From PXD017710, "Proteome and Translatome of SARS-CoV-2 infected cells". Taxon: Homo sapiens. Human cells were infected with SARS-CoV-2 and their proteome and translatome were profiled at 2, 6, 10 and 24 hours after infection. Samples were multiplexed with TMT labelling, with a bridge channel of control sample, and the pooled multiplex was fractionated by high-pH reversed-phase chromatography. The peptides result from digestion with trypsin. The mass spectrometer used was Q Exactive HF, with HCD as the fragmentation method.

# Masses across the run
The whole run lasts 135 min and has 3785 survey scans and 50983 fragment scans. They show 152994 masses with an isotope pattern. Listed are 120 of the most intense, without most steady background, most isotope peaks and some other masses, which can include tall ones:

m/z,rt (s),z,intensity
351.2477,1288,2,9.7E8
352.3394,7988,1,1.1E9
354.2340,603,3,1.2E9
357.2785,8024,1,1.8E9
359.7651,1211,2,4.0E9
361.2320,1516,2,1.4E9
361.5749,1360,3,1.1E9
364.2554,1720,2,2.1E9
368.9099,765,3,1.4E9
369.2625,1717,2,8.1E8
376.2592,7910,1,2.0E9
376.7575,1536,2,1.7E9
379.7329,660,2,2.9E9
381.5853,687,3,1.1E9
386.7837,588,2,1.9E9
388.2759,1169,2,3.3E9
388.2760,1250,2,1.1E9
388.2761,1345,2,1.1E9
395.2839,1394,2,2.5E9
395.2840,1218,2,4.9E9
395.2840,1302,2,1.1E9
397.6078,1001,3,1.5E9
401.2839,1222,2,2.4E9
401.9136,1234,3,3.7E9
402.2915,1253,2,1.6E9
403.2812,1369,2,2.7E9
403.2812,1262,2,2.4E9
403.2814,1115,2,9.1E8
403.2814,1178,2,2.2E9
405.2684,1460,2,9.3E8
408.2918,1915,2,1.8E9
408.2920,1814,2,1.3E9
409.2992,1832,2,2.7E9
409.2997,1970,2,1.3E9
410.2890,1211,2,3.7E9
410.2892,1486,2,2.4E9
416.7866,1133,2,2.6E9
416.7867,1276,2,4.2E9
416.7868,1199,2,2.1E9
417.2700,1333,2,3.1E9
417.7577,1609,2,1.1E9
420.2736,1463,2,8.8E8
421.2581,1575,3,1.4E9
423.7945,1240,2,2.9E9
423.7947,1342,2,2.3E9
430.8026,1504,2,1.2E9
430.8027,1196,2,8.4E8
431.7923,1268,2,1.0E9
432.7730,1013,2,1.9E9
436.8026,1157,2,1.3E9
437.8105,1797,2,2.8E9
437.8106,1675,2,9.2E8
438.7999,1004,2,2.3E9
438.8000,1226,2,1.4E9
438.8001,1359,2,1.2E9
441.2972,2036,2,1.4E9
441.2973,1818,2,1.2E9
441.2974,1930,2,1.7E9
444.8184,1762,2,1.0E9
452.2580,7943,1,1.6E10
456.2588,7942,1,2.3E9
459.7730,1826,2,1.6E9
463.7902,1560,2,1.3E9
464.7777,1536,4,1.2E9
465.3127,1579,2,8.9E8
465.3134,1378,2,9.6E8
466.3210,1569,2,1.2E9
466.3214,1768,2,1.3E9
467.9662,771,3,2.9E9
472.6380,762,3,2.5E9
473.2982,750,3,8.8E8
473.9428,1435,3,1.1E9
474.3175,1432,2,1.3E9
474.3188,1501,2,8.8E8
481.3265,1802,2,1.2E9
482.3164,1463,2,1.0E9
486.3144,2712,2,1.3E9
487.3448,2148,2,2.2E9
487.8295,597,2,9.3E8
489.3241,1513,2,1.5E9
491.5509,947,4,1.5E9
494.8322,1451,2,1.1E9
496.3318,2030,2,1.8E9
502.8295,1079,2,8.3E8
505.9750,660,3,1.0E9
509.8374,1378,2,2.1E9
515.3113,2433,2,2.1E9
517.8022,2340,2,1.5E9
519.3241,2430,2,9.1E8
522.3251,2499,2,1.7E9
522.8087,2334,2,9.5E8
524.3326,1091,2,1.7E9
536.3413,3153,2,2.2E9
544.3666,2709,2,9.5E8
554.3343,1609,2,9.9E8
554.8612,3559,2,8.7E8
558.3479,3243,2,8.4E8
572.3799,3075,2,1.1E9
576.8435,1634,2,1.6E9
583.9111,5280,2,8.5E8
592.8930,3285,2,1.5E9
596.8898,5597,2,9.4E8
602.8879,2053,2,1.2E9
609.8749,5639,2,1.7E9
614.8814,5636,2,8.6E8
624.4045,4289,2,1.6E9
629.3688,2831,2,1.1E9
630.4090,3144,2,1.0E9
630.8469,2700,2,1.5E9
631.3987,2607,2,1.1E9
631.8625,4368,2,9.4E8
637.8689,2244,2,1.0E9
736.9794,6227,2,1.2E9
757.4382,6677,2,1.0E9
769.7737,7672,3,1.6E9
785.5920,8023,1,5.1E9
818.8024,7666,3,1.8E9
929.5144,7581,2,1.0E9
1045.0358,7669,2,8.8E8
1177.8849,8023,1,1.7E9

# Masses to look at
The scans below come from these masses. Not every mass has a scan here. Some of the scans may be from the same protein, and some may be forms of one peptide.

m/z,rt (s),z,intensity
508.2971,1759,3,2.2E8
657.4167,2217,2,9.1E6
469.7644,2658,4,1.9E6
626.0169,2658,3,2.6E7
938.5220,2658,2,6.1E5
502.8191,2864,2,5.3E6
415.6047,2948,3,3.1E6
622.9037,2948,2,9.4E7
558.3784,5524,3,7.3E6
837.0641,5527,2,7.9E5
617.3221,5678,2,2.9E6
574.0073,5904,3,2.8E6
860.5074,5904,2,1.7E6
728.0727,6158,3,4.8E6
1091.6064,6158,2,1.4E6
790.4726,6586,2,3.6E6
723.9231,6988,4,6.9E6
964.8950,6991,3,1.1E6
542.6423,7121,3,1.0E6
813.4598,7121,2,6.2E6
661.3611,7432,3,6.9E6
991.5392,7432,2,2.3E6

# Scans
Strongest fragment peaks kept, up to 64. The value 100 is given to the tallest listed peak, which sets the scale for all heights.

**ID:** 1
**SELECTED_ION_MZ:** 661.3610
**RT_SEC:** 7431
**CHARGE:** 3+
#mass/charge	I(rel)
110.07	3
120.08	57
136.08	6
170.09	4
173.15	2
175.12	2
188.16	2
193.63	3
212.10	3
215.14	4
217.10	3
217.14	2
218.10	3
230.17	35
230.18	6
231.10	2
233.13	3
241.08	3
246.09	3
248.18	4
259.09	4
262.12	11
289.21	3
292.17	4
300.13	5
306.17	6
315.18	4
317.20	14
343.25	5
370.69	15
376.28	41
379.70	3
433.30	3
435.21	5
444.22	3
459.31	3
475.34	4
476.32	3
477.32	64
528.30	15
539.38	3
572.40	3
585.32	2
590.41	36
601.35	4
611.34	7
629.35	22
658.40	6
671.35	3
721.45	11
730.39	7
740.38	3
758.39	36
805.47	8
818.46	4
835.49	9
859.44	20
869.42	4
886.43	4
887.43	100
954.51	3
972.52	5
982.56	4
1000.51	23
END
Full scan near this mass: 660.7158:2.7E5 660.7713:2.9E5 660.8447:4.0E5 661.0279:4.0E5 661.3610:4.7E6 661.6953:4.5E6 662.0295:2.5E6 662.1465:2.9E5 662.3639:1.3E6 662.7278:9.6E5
Peak annotations: 887.43 b6; 477.32 y2; 120.08 Imm-F; 376.28 y1; 758.39 b5; 590.41 y3; 230.17 whole tag; 1000.51 b7; 629.35 b4; 859.44 a6; 528.30 b3; 317.20 b1; 262.12 internal-FN; 721.45 y4; 835.49 y5; 611.34 b4-H2O; 730.39 a5; 972.52 a7; 215.14 internal-LT; 259.09 internal-EE; 982.56 y6; 869.42 b6-H2O; 818.46 y5-NH3; 601.35 a4; 459.31 y2-H2O; 289.21 a1; 572.40 y3-H2O; 241.08 internal-EE-H2O; 246.09 internal-NM; 218.10 internal-NM-CO; 740.38 b5-H2O; 212.10 internal-PN; 231.10 internal-TE
Top candidate: [TMT6plex]-SPNTEEIFNMLTK[TMT6plex]
Certainty: secure, 99%
Could also be: -
Protein: Transcription elongation factor SPT6 (SUPT6H, Q7KZ85)

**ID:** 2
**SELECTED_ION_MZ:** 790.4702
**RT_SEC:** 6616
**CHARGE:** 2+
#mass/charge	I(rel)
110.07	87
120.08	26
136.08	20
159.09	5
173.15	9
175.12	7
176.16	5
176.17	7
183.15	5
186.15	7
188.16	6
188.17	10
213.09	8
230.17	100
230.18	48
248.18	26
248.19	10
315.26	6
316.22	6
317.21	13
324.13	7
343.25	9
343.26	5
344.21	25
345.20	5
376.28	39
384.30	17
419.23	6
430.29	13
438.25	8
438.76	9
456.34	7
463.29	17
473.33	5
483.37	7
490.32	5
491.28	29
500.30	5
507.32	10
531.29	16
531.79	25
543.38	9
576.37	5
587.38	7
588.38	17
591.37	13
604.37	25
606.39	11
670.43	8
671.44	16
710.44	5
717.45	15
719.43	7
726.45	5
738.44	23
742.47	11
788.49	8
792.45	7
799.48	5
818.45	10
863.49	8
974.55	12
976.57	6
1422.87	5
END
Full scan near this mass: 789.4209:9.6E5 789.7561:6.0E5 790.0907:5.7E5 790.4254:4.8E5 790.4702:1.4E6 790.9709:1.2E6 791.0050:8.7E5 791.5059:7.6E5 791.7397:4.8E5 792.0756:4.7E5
Peak annotations: 230.17 whole tag; 376.28 y1; 491.28 b2; 120.08 Imm-F; 604.37 b3; 344.21 b1; 463.29 a2; 717.45 b4; 974.55 b7; 606.39 y3; 507.32 y2; 863.49 y6; 788.49 b5; 792.45 y5; 976.57 y7; 316.22 a1; 576.37 a3
Top candidate: [TMT6plex]-NFILAADVMK[TMT6plex]
Certainty: secure, 99%
Could also be: -
Protein: Cleavage and polyadenylation specificity factor subunit 1 (CPSF1, Q10570)

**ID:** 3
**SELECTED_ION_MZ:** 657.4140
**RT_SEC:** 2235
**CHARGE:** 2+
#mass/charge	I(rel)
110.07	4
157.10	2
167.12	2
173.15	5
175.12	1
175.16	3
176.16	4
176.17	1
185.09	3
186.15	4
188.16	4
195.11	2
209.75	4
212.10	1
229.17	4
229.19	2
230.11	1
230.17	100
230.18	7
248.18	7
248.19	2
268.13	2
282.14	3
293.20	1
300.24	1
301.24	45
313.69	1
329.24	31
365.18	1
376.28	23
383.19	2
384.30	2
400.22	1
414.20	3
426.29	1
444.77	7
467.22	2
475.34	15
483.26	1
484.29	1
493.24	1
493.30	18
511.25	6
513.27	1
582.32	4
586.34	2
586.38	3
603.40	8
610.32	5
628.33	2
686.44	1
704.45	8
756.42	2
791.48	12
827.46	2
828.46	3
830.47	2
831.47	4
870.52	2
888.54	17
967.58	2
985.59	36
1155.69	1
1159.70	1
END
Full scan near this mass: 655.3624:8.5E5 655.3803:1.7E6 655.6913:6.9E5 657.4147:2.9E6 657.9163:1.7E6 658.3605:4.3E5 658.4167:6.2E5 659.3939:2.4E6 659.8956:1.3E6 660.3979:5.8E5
Peak annotations: 230.17 whole tag; 301.24 a1; 985.59 y7; 329.24 b1; 376.28 y1; 493.30 y7++; 888.54 y6; 475.34 y2; 791.48 y5; 704.45 y4; 603.40 y3; 444.77 y6++; 511.25 internal-PPSTQ; 610.32 internal-PPSTQV; 282.14 internal-PPS; 586.38 y3-NH3; 414.20 internal-PSTQ; 185.09 internal-PS; 967.58 y7-H2O; 870.52 y6-H2O; 195.11 internal-PP; 157.10 internal-PS-CO; 167.12 internal-PP-CO; 383.19 internal-PPST; 230.11 internal-TQ; 212.10 internal-TQ-H2O; 426.29 b2; 484.29 y7-H2O++; 686.44 y4-H2O; 513.27 internal-PSTQV
Top candidate: [TMT6plex]-VPPSTQVK[TMT6plex]
Certainty: secure, 99%
Could also be: -
Protein: Craniofacial development protein 1 (CFDP1, Q9UEE9)

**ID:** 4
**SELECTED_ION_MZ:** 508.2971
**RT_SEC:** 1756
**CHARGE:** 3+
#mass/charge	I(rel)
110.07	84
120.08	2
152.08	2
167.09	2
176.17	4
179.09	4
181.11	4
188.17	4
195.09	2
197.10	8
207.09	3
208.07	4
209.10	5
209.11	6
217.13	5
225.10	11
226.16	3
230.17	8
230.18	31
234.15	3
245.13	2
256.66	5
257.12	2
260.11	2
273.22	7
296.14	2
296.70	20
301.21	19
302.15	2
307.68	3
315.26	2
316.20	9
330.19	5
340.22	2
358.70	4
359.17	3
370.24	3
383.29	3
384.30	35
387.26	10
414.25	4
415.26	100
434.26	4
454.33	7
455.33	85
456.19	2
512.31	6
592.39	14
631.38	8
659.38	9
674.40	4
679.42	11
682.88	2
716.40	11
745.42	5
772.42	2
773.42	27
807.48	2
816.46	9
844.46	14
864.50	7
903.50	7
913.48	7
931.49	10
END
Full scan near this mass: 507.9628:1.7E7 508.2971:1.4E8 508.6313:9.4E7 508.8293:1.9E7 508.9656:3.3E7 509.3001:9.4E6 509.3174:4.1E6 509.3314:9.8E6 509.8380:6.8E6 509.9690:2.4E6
Peak annotations: no ion series assigned
Top candidate: unassigned

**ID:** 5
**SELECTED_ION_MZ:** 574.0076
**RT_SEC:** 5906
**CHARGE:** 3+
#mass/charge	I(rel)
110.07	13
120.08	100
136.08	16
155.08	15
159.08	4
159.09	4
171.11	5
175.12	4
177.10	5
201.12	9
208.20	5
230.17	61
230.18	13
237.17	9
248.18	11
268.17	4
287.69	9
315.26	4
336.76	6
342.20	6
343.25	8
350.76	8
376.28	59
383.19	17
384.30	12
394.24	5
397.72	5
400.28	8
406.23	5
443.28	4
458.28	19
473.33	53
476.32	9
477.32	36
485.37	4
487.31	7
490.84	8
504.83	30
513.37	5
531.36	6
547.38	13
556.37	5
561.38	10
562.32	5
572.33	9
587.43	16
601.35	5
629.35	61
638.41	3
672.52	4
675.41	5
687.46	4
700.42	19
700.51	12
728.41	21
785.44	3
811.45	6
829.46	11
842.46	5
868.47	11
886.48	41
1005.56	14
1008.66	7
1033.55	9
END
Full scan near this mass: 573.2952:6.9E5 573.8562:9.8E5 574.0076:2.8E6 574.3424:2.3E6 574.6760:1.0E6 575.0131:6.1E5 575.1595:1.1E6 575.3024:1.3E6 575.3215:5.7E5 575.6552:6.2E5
Peak annotations: 120.08 Imm-F; 629.35 b4; 230.17 whole tag; 376.28 y1; 886.48 b7; 477.32 y2; 728.41 b5; 700.42 a5; 458.28 b2; 1005.56 a8; 868.47 b7-H2O; 829.46 b6; 287.69 y3++; 572.33 b3; 201.12 internal-VT; 1033.55 b8; 343.25 b1; 811.45 b6-H2O; 601.35 a4; 556.37 y3-H2O; 159.08 internal-TG; 315.26 a1; 687.46 y4
Top candidate: [TMT6plex]-LDNGVTGFIPTK[TMT6plex]
Certainty: secure, 99%
Could also be: -
Protein: Transcription elongation factor SPT6 (SUPT6H, Q7KZ85)

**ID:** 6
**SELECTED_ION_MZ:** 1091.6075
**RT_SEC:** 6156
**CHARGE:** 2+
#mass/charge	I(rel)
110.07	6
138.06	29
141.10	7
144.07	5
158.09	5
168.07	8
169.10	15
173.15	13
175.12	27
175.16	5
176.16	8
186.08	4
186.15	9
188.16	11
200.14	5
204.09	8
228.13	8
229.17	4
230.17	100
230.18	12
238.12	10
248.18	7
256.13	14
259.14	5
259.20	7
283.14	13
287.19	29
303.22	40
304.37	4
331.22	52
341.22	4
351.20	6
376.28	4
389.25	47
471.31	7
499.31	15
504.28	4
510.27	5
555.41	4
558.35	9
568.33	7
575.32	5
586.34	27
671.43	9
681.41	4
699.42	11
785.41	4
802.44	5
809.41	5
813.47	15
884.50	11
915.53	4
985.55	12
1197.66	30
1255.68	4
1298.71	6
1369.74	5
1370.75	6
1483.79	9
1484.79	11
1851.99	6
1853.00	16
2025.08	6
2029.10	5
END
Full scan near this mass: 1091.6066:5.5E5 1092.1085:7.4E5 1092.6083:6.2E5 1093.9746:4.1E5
Peak annotations: 230.17 whole tag; 331.22 b1; 389.25 y3; 303.22 a1; 1197.66 y11; 175.12 y1; 586.34 b4; 499.31 b3; 169.10 internal-PA; 813.47 b6; 256.13 internal-PAS; 283.14 internal-PAN; 985.55 b8; 1484.79 y14 iso1; 884.50 b7; 699.42 b5; 238.12 internal-PAS-H2O; 1483.79 y14; 558.35 a4; 671.43 a5; 228.13 internal-IN; 471.31 a3; 141.10 internal-PA-CO; 568.33 b4-H2O; 1851.99 y18; 1298.71 y12; 1370.75 y13 iso1; 802.44 y7; 575.32 y5; 158.09 y1-NH3; 259.14 y2-NH3; 200.14 internal-IN-CO; 1369.74 y13; 510.27 internal-PANIN; 785.41 y7-NH3; 915.53 y8; 341.22 internal-INL; 504.28 y4; 681.41 b5-H2O
Top candidate: [TMT6plex]-TPASINATPANINLADLTR
Certainty: secure, 99%
Could also be: -
Protein: Transcription elongation factor SPT6 (SUPT6H, Q7KZ85)

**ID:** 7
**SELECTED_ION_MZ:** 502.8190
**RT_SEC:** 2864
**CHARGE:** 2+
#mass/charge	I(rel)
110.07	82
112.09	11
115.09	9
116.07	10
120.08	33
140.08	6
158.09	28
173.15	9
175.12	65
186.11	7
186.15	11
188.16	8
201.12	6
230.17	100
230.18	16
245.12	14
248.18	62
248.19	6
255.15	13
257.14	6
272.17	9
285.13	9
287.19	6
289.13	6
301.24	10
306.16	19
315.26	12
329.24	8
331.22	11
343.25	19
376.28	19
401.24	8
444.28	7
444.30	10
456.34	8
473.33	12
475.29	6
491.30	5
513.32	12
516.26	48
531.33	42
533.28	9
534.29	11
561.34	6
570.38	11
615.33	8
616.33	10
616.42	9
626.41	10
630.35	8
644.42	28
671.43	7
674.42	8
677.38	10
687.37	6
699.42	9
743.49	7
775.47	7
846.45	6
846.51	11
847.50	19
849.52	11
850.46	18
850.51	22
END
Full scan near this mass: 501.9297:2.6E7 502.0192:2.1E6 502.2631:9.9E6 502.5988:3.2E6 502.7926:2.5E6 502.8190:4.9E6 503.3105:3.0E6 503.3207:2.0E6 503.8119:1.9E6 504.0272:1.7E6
Peak annotations: 230.17 whole tag; 175.12 y1; 531.33 b3; 644.42 b4; 158.09 y1-NH3; 245.12 y2-NH3; 513.32 b3-H2O; 331.22 b1; 112.09 Imm-R-NH3; 444.30 b2; 626.41 b4-H2O; 616.42 a4; 674.42 y6; 743.49 b5; 561.34 y5
Top candidate: [TMT6plex]-TLSLVSR
Certainty: secure, 98%
Could also be: -
Protein: Cleavage and polyadenylation specificity factor subunit 1 (CPSF1, Q10570)

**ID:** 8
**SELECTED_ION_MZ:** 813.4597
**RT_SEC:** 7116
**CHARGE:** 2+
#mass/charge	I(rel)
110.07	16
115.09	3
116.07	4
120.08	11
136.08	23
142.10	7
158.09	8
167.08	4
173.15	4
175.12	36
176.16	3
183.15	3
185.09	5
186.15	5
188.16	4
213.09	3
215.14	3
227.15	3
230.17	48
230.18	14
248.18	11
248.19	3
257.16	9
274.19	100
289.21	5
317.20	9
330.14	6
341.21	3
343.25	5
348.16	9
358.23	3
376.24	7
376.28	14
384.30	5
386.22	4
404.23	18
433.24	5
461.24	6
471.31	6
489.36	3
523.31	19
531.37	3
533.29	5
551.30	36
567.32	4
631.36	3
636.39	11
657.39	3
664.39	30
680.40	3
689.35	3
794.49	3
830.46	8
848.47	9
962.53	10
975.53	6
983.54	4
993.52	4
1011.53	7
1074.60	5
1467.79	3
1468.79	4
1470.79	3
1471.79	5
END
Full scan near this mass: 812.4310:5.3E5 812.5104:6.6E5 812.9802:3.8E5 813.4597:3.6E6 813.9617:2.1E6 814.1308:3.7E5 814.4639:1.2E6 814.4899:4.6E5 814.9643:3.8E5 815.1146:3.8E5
Peak annotations: 274.19 y2; 230.17 whole tag; 551.30 b3; 175.12 y1; 664.39 b4; 136.08 Imm-Y; 523.31 a3; 404.23 b2; 636.39 a4; 120.08 Imm-F; 962.53 y8; 317.20 b1; 848.47 b6; 257.16 y2-NH3; 348.16 internal-PSY; 830.46 b6-H2O; 158.09 y1-NH3; 1011.53 b7; 376.24 a2; 330.14 internal-PSY-H2O; 461.24 internal-LPSY; 533.29 b3-H2O; 433.24 y7++; 185.09 internal-PS; 289.21 a1; 983.54 a7; 167.08 internal-PS-H2O; 993.52 b7-H2O; 386.22 b2-H2O; 689.35 internal-PSYIID
Top candidate: [TMT6plex]-SSFLPSYIIDVR
Certainty: secure, 99%
Could also be: -
Protein: Cleavage and polyadenylation specificity factor subunit 1 (CPSF1, Q10570)

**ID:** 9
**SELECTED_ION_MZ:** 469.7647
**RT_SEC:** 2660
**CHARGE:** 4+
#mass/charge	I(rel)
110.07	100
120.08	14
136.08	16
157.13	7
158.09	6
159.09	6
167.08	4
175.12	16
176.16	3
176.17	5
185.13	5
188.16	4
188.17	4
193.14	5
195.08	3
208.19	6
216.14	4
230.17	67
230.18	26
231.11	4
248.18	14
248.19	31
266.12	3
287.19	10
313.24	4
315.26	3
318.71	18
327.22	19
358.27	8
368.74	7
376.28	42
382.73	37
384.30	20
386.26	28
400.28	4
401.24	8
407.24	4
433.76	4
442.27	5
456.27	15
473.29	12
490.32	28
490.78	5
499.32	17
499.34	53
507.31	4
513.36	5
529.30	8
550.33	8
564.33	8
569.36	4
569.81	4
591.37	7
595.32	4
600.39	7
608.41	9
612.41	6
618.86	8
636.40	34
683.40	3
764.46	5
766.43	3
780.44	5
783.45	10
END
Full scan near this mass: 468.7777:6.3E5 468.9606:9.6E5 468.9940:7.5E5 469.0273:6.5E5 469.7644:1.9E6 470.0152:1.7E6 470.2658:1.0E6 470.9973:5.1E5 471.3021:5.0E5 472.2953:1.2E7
Peak annotations: 110.07 Imm-H; 230.17 whole tag; 499.34 b3; 376.28 y1; 382.73 b5++; 636.40 b4; 386.26 b2; 490.32 y2; 318.71 b4++; 456.27 b6++; 120.08 Imm-F; 473.29 y2-NH3; 287.19 b1; 608.41 a4; 358.27 a2; 591.37 y3; 764.46 b5; 490.78 b7-H2O++; 569.81 b9-H2O++; 266.12 internal-HQ
Top candidate: [TMT6plex]-GVLHQFSGTETNK[TMT6plex]
Certainty: secure, 99%
Could also be: -
Protein: Adenylate kinase 4, mitochondrial (AK4, P27144)

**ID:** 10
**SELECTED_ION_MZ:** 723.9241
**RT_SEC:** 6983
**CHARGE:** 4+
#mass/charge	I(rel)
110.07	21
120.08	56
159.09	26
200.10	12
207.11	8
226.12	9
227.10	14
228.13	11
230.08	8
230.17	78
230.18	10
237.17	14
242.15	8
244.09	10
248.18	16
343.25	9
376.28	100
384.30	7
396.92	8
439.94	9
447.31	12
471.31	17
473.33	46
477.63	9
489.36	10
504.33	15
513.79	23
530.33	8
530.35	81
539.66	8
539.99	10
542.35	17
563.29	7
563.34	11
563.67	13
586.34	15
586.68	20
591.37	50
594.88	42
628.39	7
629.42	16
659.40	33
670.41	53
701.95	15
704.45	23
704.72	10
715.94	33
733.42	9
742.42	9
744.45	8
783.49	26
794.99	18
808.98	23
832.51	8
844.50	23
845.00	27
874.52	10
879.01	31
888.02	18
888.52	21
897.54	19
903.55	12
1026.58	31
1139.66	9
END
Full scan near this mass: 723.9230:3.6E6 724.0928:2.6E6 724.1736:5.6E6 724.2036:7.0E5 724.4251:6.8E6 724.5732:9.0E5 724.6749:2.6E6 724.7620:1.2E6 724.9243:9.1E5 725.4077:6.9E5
Peak annotations: 376.28 y1; 530.35 y3; 230.17 whole tag; 120.08 Imm-F; 473.33 y2; 594.88 b4++; 715.94 b6++; 659.40 b5++; 879.01 b9-H2O++; 845.00 b8++ iso1; 159.09 Imm-W; 808.98 b7++; 844.50 b8++; 888.52 b9++ iso1; 888.02 b9++; 629.42 y4; 237.17 y2++; 563.67 b8+++ iso1; 228.13 internal-LN; 563.34 b8+++; 539.99 b7+++ iso1; 477.63 b6+++; 439.94 b5+++; 539.66 b7+++; 230.08 internal-ND; 396.92 b4+++; 744.45 y5
Top candidate: [TMT6plex]-K[TMT6plex]K[TMT6plex]EDELWASFLNDVGPK[TMT6plex]
Certainty: secure, 99%
Could also be: -
Protein: Craniofacial development protein 1 (CFDP1, Q9UEE9)

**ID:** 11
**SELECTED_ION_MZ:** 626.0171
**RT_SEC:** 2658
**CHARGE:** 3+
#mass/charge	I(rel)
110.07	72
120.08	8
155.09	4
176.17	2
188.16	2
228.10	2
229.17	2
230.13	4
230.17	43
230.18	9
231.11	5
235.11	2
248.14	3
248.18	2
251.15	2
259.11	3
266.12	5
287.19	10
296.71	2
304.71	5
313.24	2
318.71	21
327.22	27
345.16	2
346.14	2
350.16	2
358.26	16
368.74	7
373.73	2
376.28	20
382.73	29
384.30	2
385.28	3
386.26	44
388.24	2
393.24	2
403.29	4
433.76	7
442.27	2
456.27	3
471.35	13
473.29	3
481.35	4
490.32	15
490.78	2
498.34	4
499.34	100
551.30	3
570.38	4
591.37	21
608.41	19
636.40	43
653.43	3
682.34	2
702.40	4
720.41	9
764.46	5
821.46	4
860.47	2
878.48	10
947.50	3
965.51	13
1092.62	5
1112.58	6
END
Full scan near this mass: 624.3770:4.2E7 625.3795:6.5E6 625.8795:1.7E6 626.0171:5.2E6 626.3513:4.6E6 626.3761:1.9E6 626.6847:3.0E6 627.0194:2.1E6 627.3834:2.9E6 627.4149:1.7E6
The same neutral mass as scan 9, in a different charge state and at about the same time. The peaks in common include that scan's b4, b4++, b5, b5++, b6++, y1, y2 and y3.
Peak annotations: 499.34 b3; 110.07 Imm-H; 386.26 b2; 230.17 whole tag; 636.40 b4; 382.73 b5++; 591.37 y3; 318.71 b4++; 376.28 y1; 608.41 a4; 358.26 a2; 490.32 y2; 471.35 a3; 965.51 y7; 287.19 b1; 878.48 y6; 720.41 y4; 120.08 Imm-F; 1112.58 y8; 266.12 internal-HQ; 764.46 b5; 702.40 y4-H2O; 821.46 y5; 456.27 b6++; 473.29 y2-NH3; 947.50 y7-H2O; 490.78 b7-H2O++; 251.15 internal-LH; 373.73 b5-H2O++; 860.47 y6-H2O; 235.11 internal-FS
Top candidate: [TMT6plex]-GVLHQFSGTETNK[TMT6plex]
Certainty: secure, 99%
Could also be: -
Protein: Adenylate kinase 4, mitochondrial (AK4, P27144)

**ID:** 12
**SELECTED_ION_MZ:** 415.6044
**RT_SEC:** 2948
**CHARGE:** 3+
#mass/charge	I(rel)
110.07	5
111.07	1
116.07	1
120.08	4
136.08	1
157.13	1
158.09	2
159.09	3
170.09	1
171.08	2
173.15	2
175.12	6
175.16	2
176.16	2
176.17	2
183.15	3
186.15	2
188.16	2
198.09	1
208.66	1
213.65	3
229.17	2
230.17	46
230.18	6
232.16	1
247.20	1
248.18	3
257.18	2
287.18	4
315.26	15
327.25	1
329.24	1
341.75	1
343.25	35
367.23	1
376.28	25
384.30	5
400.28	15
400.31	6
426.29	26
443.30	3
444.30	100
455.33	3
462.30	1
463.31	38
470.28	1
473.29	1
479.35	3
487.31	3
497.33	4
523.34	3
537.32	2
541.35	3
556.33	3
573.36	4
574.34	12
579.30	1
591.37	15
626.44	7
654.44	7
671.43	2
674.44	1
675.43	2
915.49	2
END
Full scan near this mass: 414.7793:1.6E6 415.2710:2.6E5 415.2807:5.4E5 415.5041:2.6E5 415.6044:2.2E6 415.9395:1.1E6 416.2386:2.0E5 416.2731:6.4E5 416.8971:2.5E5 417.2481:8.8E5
Peak annotations: 444.30 b2; 230.17 whole tag; 463.31 y2; 343.25 b1; 426.29 b2-H2O; 376.28 y1; 315.26 a1; 591.37 y3; 574.34 y3-NH3; 654.44 b4; 626.44 a4; 287.18 y3-H2O++; 573.36 y3-H2O; 523.34 b3-H2O; 541.35 b3; 232.16 y2++
Top candidate: [TMT6plex]-ITPIQSK[TMT6plex]
Certainty: secure, 99%
Could also be: -
Protein: Adenylate kinase 4, mitochondrial (AK4, P27144)

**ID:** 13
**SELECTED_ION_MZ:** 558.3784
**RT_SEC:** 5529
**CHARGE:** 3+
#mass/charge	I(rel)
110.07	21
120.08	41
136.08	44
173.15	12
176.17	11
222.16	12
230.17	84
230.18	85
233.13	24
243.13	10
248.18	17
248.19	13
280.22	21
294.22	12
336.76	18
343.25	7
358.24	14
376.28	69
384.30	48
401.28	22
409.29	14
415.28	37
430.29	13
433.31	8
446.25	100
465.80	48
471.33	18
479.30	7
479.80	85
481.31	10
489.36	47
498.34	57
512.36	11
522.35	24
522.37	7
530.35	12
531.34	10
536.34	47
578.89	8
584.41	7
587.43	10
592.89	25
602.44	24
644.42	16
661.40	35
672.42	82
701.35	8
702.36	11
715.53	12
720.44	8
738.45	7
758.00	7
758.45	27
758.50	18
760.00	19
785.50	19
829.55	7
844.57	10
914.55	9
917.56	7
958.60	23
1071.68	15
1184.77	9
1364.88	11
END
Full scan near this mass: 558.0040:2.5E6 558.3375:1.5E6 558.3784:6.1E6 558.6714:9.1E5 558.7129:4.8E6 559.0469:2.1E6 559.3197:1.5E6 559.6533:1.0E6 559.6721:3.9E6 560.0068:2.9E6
Peak annotations: 479.80 b4++; 230.17 whole tag; 376.28 y1; 489.36 y2; 536.34 b5++; 415.28 b3++; 592.89 b6++; 602.44 y3; 958.60 b4; 1071.68 b5; 294.22 b1++; 715.53 y4; 844.57 y5; 587.43 b1; 1184.77 b6; 829.55 b3
Top candidate: [TMT6plex]-K[TMT6plex]LEELLIK[TMT6plex]
Certainty: secure, 99%
Could also be: -
Protein: Transcription elongation factor SPT6 (SUPT6H, Q7KZ85)

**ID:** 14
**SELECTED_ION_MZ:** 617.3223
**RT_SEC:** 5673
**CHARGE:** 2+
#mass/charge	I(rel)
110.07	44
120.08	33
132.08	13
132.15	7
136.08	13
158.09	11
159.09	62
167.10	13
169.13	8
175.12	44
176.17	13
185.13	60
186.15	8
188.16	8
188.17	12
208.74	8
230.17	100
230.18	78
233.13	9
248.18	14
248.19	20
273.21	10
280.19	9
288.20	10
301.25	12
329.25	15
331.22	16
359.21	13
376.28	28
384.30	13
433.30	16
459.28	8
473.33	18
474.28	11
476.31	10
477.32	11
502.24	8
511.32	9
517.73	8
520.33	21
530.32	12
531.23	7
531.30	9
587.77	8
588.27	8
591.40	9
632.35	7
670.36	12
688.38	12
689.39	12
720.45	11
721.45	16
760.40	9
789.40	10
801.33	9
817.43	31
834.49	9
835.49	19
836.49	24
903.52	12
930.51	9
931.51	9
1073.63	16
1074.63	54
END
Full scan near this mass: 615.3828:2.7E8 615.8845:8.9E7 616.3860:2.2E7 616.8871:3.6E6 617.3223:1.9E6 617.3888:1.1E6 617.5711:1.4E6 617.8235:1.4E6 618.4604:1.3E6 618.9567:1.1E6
Peak annotations: no ion series assigned
Top candidate: none found
Seems to contain ions of: [TMT6plex]-TEATQGLVLWSGK[TMT6plex], 3+, precursor 616.69. Ions: 376.28 y1; 433.30 y2; 520.33 y3; 531.30 b3; 632.35 b4; 760.40 b5; 817.43 b6; 930.51 b7

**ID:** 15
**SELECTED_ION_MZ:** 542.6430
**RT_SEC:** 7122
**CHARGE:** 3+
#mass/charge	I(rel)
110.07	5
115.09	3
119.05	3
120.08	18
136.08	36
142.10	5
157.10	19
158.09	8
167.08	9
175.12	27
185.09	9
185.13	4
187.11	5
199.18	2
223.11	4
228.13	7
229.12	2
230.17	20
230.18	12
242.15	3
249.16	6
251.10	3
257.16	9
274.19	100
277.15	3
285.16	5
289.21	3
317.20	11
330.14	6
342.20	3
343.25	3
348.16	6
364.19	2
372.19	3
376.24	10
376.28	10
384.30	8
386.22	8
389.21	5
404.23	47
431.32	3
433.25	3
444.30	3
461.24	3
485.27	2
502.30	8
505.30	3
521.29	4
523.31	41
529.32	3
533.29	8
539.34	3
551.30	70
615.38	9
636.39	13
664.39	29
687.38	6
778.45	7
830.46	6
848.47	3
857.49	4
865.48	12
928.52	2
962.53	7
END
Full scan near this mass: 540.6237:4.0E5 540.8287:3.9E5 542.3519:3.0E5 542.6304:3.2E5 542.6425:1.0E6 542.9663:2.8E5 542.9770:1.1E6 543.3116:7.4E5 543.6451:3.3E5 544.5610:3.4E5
Same neutral mass as scan 8, at another charge and at about the same time. Recurring here: that scan's b2, b3, b4, b6, y1, y2, y7++ and y8.
Peak annotations: 274.19 y2; 551.30 b3; 404.23 b2; 523.31 a3; 136.08 Imm-Y; 664.39 b4; 175.12 y1; 230.17 whole tag; 157.10 internal-PS-CO; 120.08 Imm-F; 636.39 a4; 865.48 y7; 317.20 b1; 376.24 a2; 615.38 y5; 185.09 internal-PS; 167.08 internal-PS-H2O; 257.16 y2-NH3; 533.29 b3-H2O; 502.30 y4; 386.22 b2-H2O; 158.09 y1-NH3; 778.45 y6; 962.53 y8; 330.14 internal-PSY-H2O; 830.46 b6-H2O; 348.16 internal-PSY; 249.16 internal-YI-CO; 389.21 y3; 223.11 internal-SY-CO; 251.10 internal-SY; 848.47 b6; 289.21 a1; 461.24 internal-LPSY; 372.19 y3-NH3; 433.25 y7++; 342.20 internal-IID; 277.15 internal-YI; 364.19 internal-SYI; 229.12 internal-ID; 485.27 y4-NH3
Top candidate: [TMT6plex]-SSFLPSYIIDVR
Certainty: secure, 99%
Could also be: -
Protein: Cleavage and polyadenylation specificity factor subunit 1 (CPSF1, Q10570)

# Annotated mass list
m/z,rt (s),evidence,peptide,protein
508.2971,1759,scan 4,unassigned,-
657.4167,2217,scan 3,[TMT6plex]-VPPSTQVK[TMT6plex],CFDP1
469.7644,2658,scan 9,[TMT6plex]-GVLHQFSGTETNK[TMT6plex],AK4
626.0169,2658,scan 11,[TMT6plex]-GVLHQFSGTETNK[TMT6plex],AK4
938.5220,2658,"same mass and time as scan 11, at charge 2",[TMT6plex]-GVLHQFSGTETNK[TMT6plex],AK4
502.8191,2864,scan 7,[TMT6plex]-TLSLVSR,CPSF1
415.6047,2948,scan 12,[TMT6plex]-ITPIQSK[TMT6plex],AK4
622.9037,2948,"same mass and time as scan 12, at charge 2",[TMT6plex]-ITPIQSK[TMT6plex],AK4
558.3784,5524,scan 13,[TMT6plex]-K[TMT6plex]LEELLIK[TMT6plex],SUPT6H
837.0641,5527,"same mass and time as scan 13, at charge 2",[TMT6plex]-K[TMT6plex]LEELLIK[TMT6plex],SUPT6H
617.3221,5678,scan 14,unassigned,-
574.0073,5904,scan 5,[TMT6plex]-LDNGVTGFIPTK[TMT6plex],SUPT6H
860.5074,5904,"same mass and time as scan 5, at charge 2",[TMT6plex]-LDNGVTGFIPTK[TMT6plex],SUPT6H
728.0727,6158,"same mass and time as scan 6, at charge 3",[TMT6plex]-TPASINATPANINLADLTR,SUPT6H
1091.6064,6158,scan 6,[TMT6plex]-TPASINATPANINLADLTR,SUPT6H
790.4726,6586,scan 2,[TMT6plex]-NFILAADVMK[TMT6plex],CPSF1
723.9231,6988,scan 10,[TMT6plex]-K[TMT6plex]K[TMT6plex]EDELWASFLNDVGPK[TMT6plex],CFDP1
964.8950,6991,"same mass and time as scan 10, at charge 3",[TMT6plex]-K[TMT6plex]K[TMT6plex]EDELWASFLNDVGPK[TMT6plex],CFDP1
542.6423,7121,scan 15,[TMT6plex]-SSFLPSYIIDVR,CPSF1
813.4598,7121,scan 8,[TMT6plex]-SSFLPSYIIDVR,CPSF1
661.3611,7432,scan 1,[TMT6plex]-SPNTEEIFNMLTK[TMT6plex],SUPT6H
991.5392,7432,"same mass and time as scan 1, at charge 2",[TMT6plex]-SPNTEEIFNMLTK[TMT6plex],SUPT6H

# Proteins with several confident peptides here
- Scans 1, 5, 6 and 13: 4 peptides of Transcription elongation factor SPT6 (SUPT6H, Q7KZ85). These scans cover residues 1143-1155, 1232-1243, 1442-1449 and 1532-1550 of its 1726 residues.
- Scans 2, 7, 8 and 15: 3 peptides of Cleavage and polyadenylation specificity factor subunit 1 (CPSF1, Q10570). These scans cover residues 183-194, 1220-1229 and 1242-1248 of its 1443 residues.
- Scans 3 and 10: 2 peptides of Craniofacial development protein 1 (CFDP1, Q9UEE9). These scans cover residues 108-124 and 127-134 of its 299 residues.
- Scans 9, 11 and 12: 2 peptides of Adenylate kinase 4, mitochondrial (AK4, P27144). These scans cover residues 189-201 and 214-220 of its 223 residues.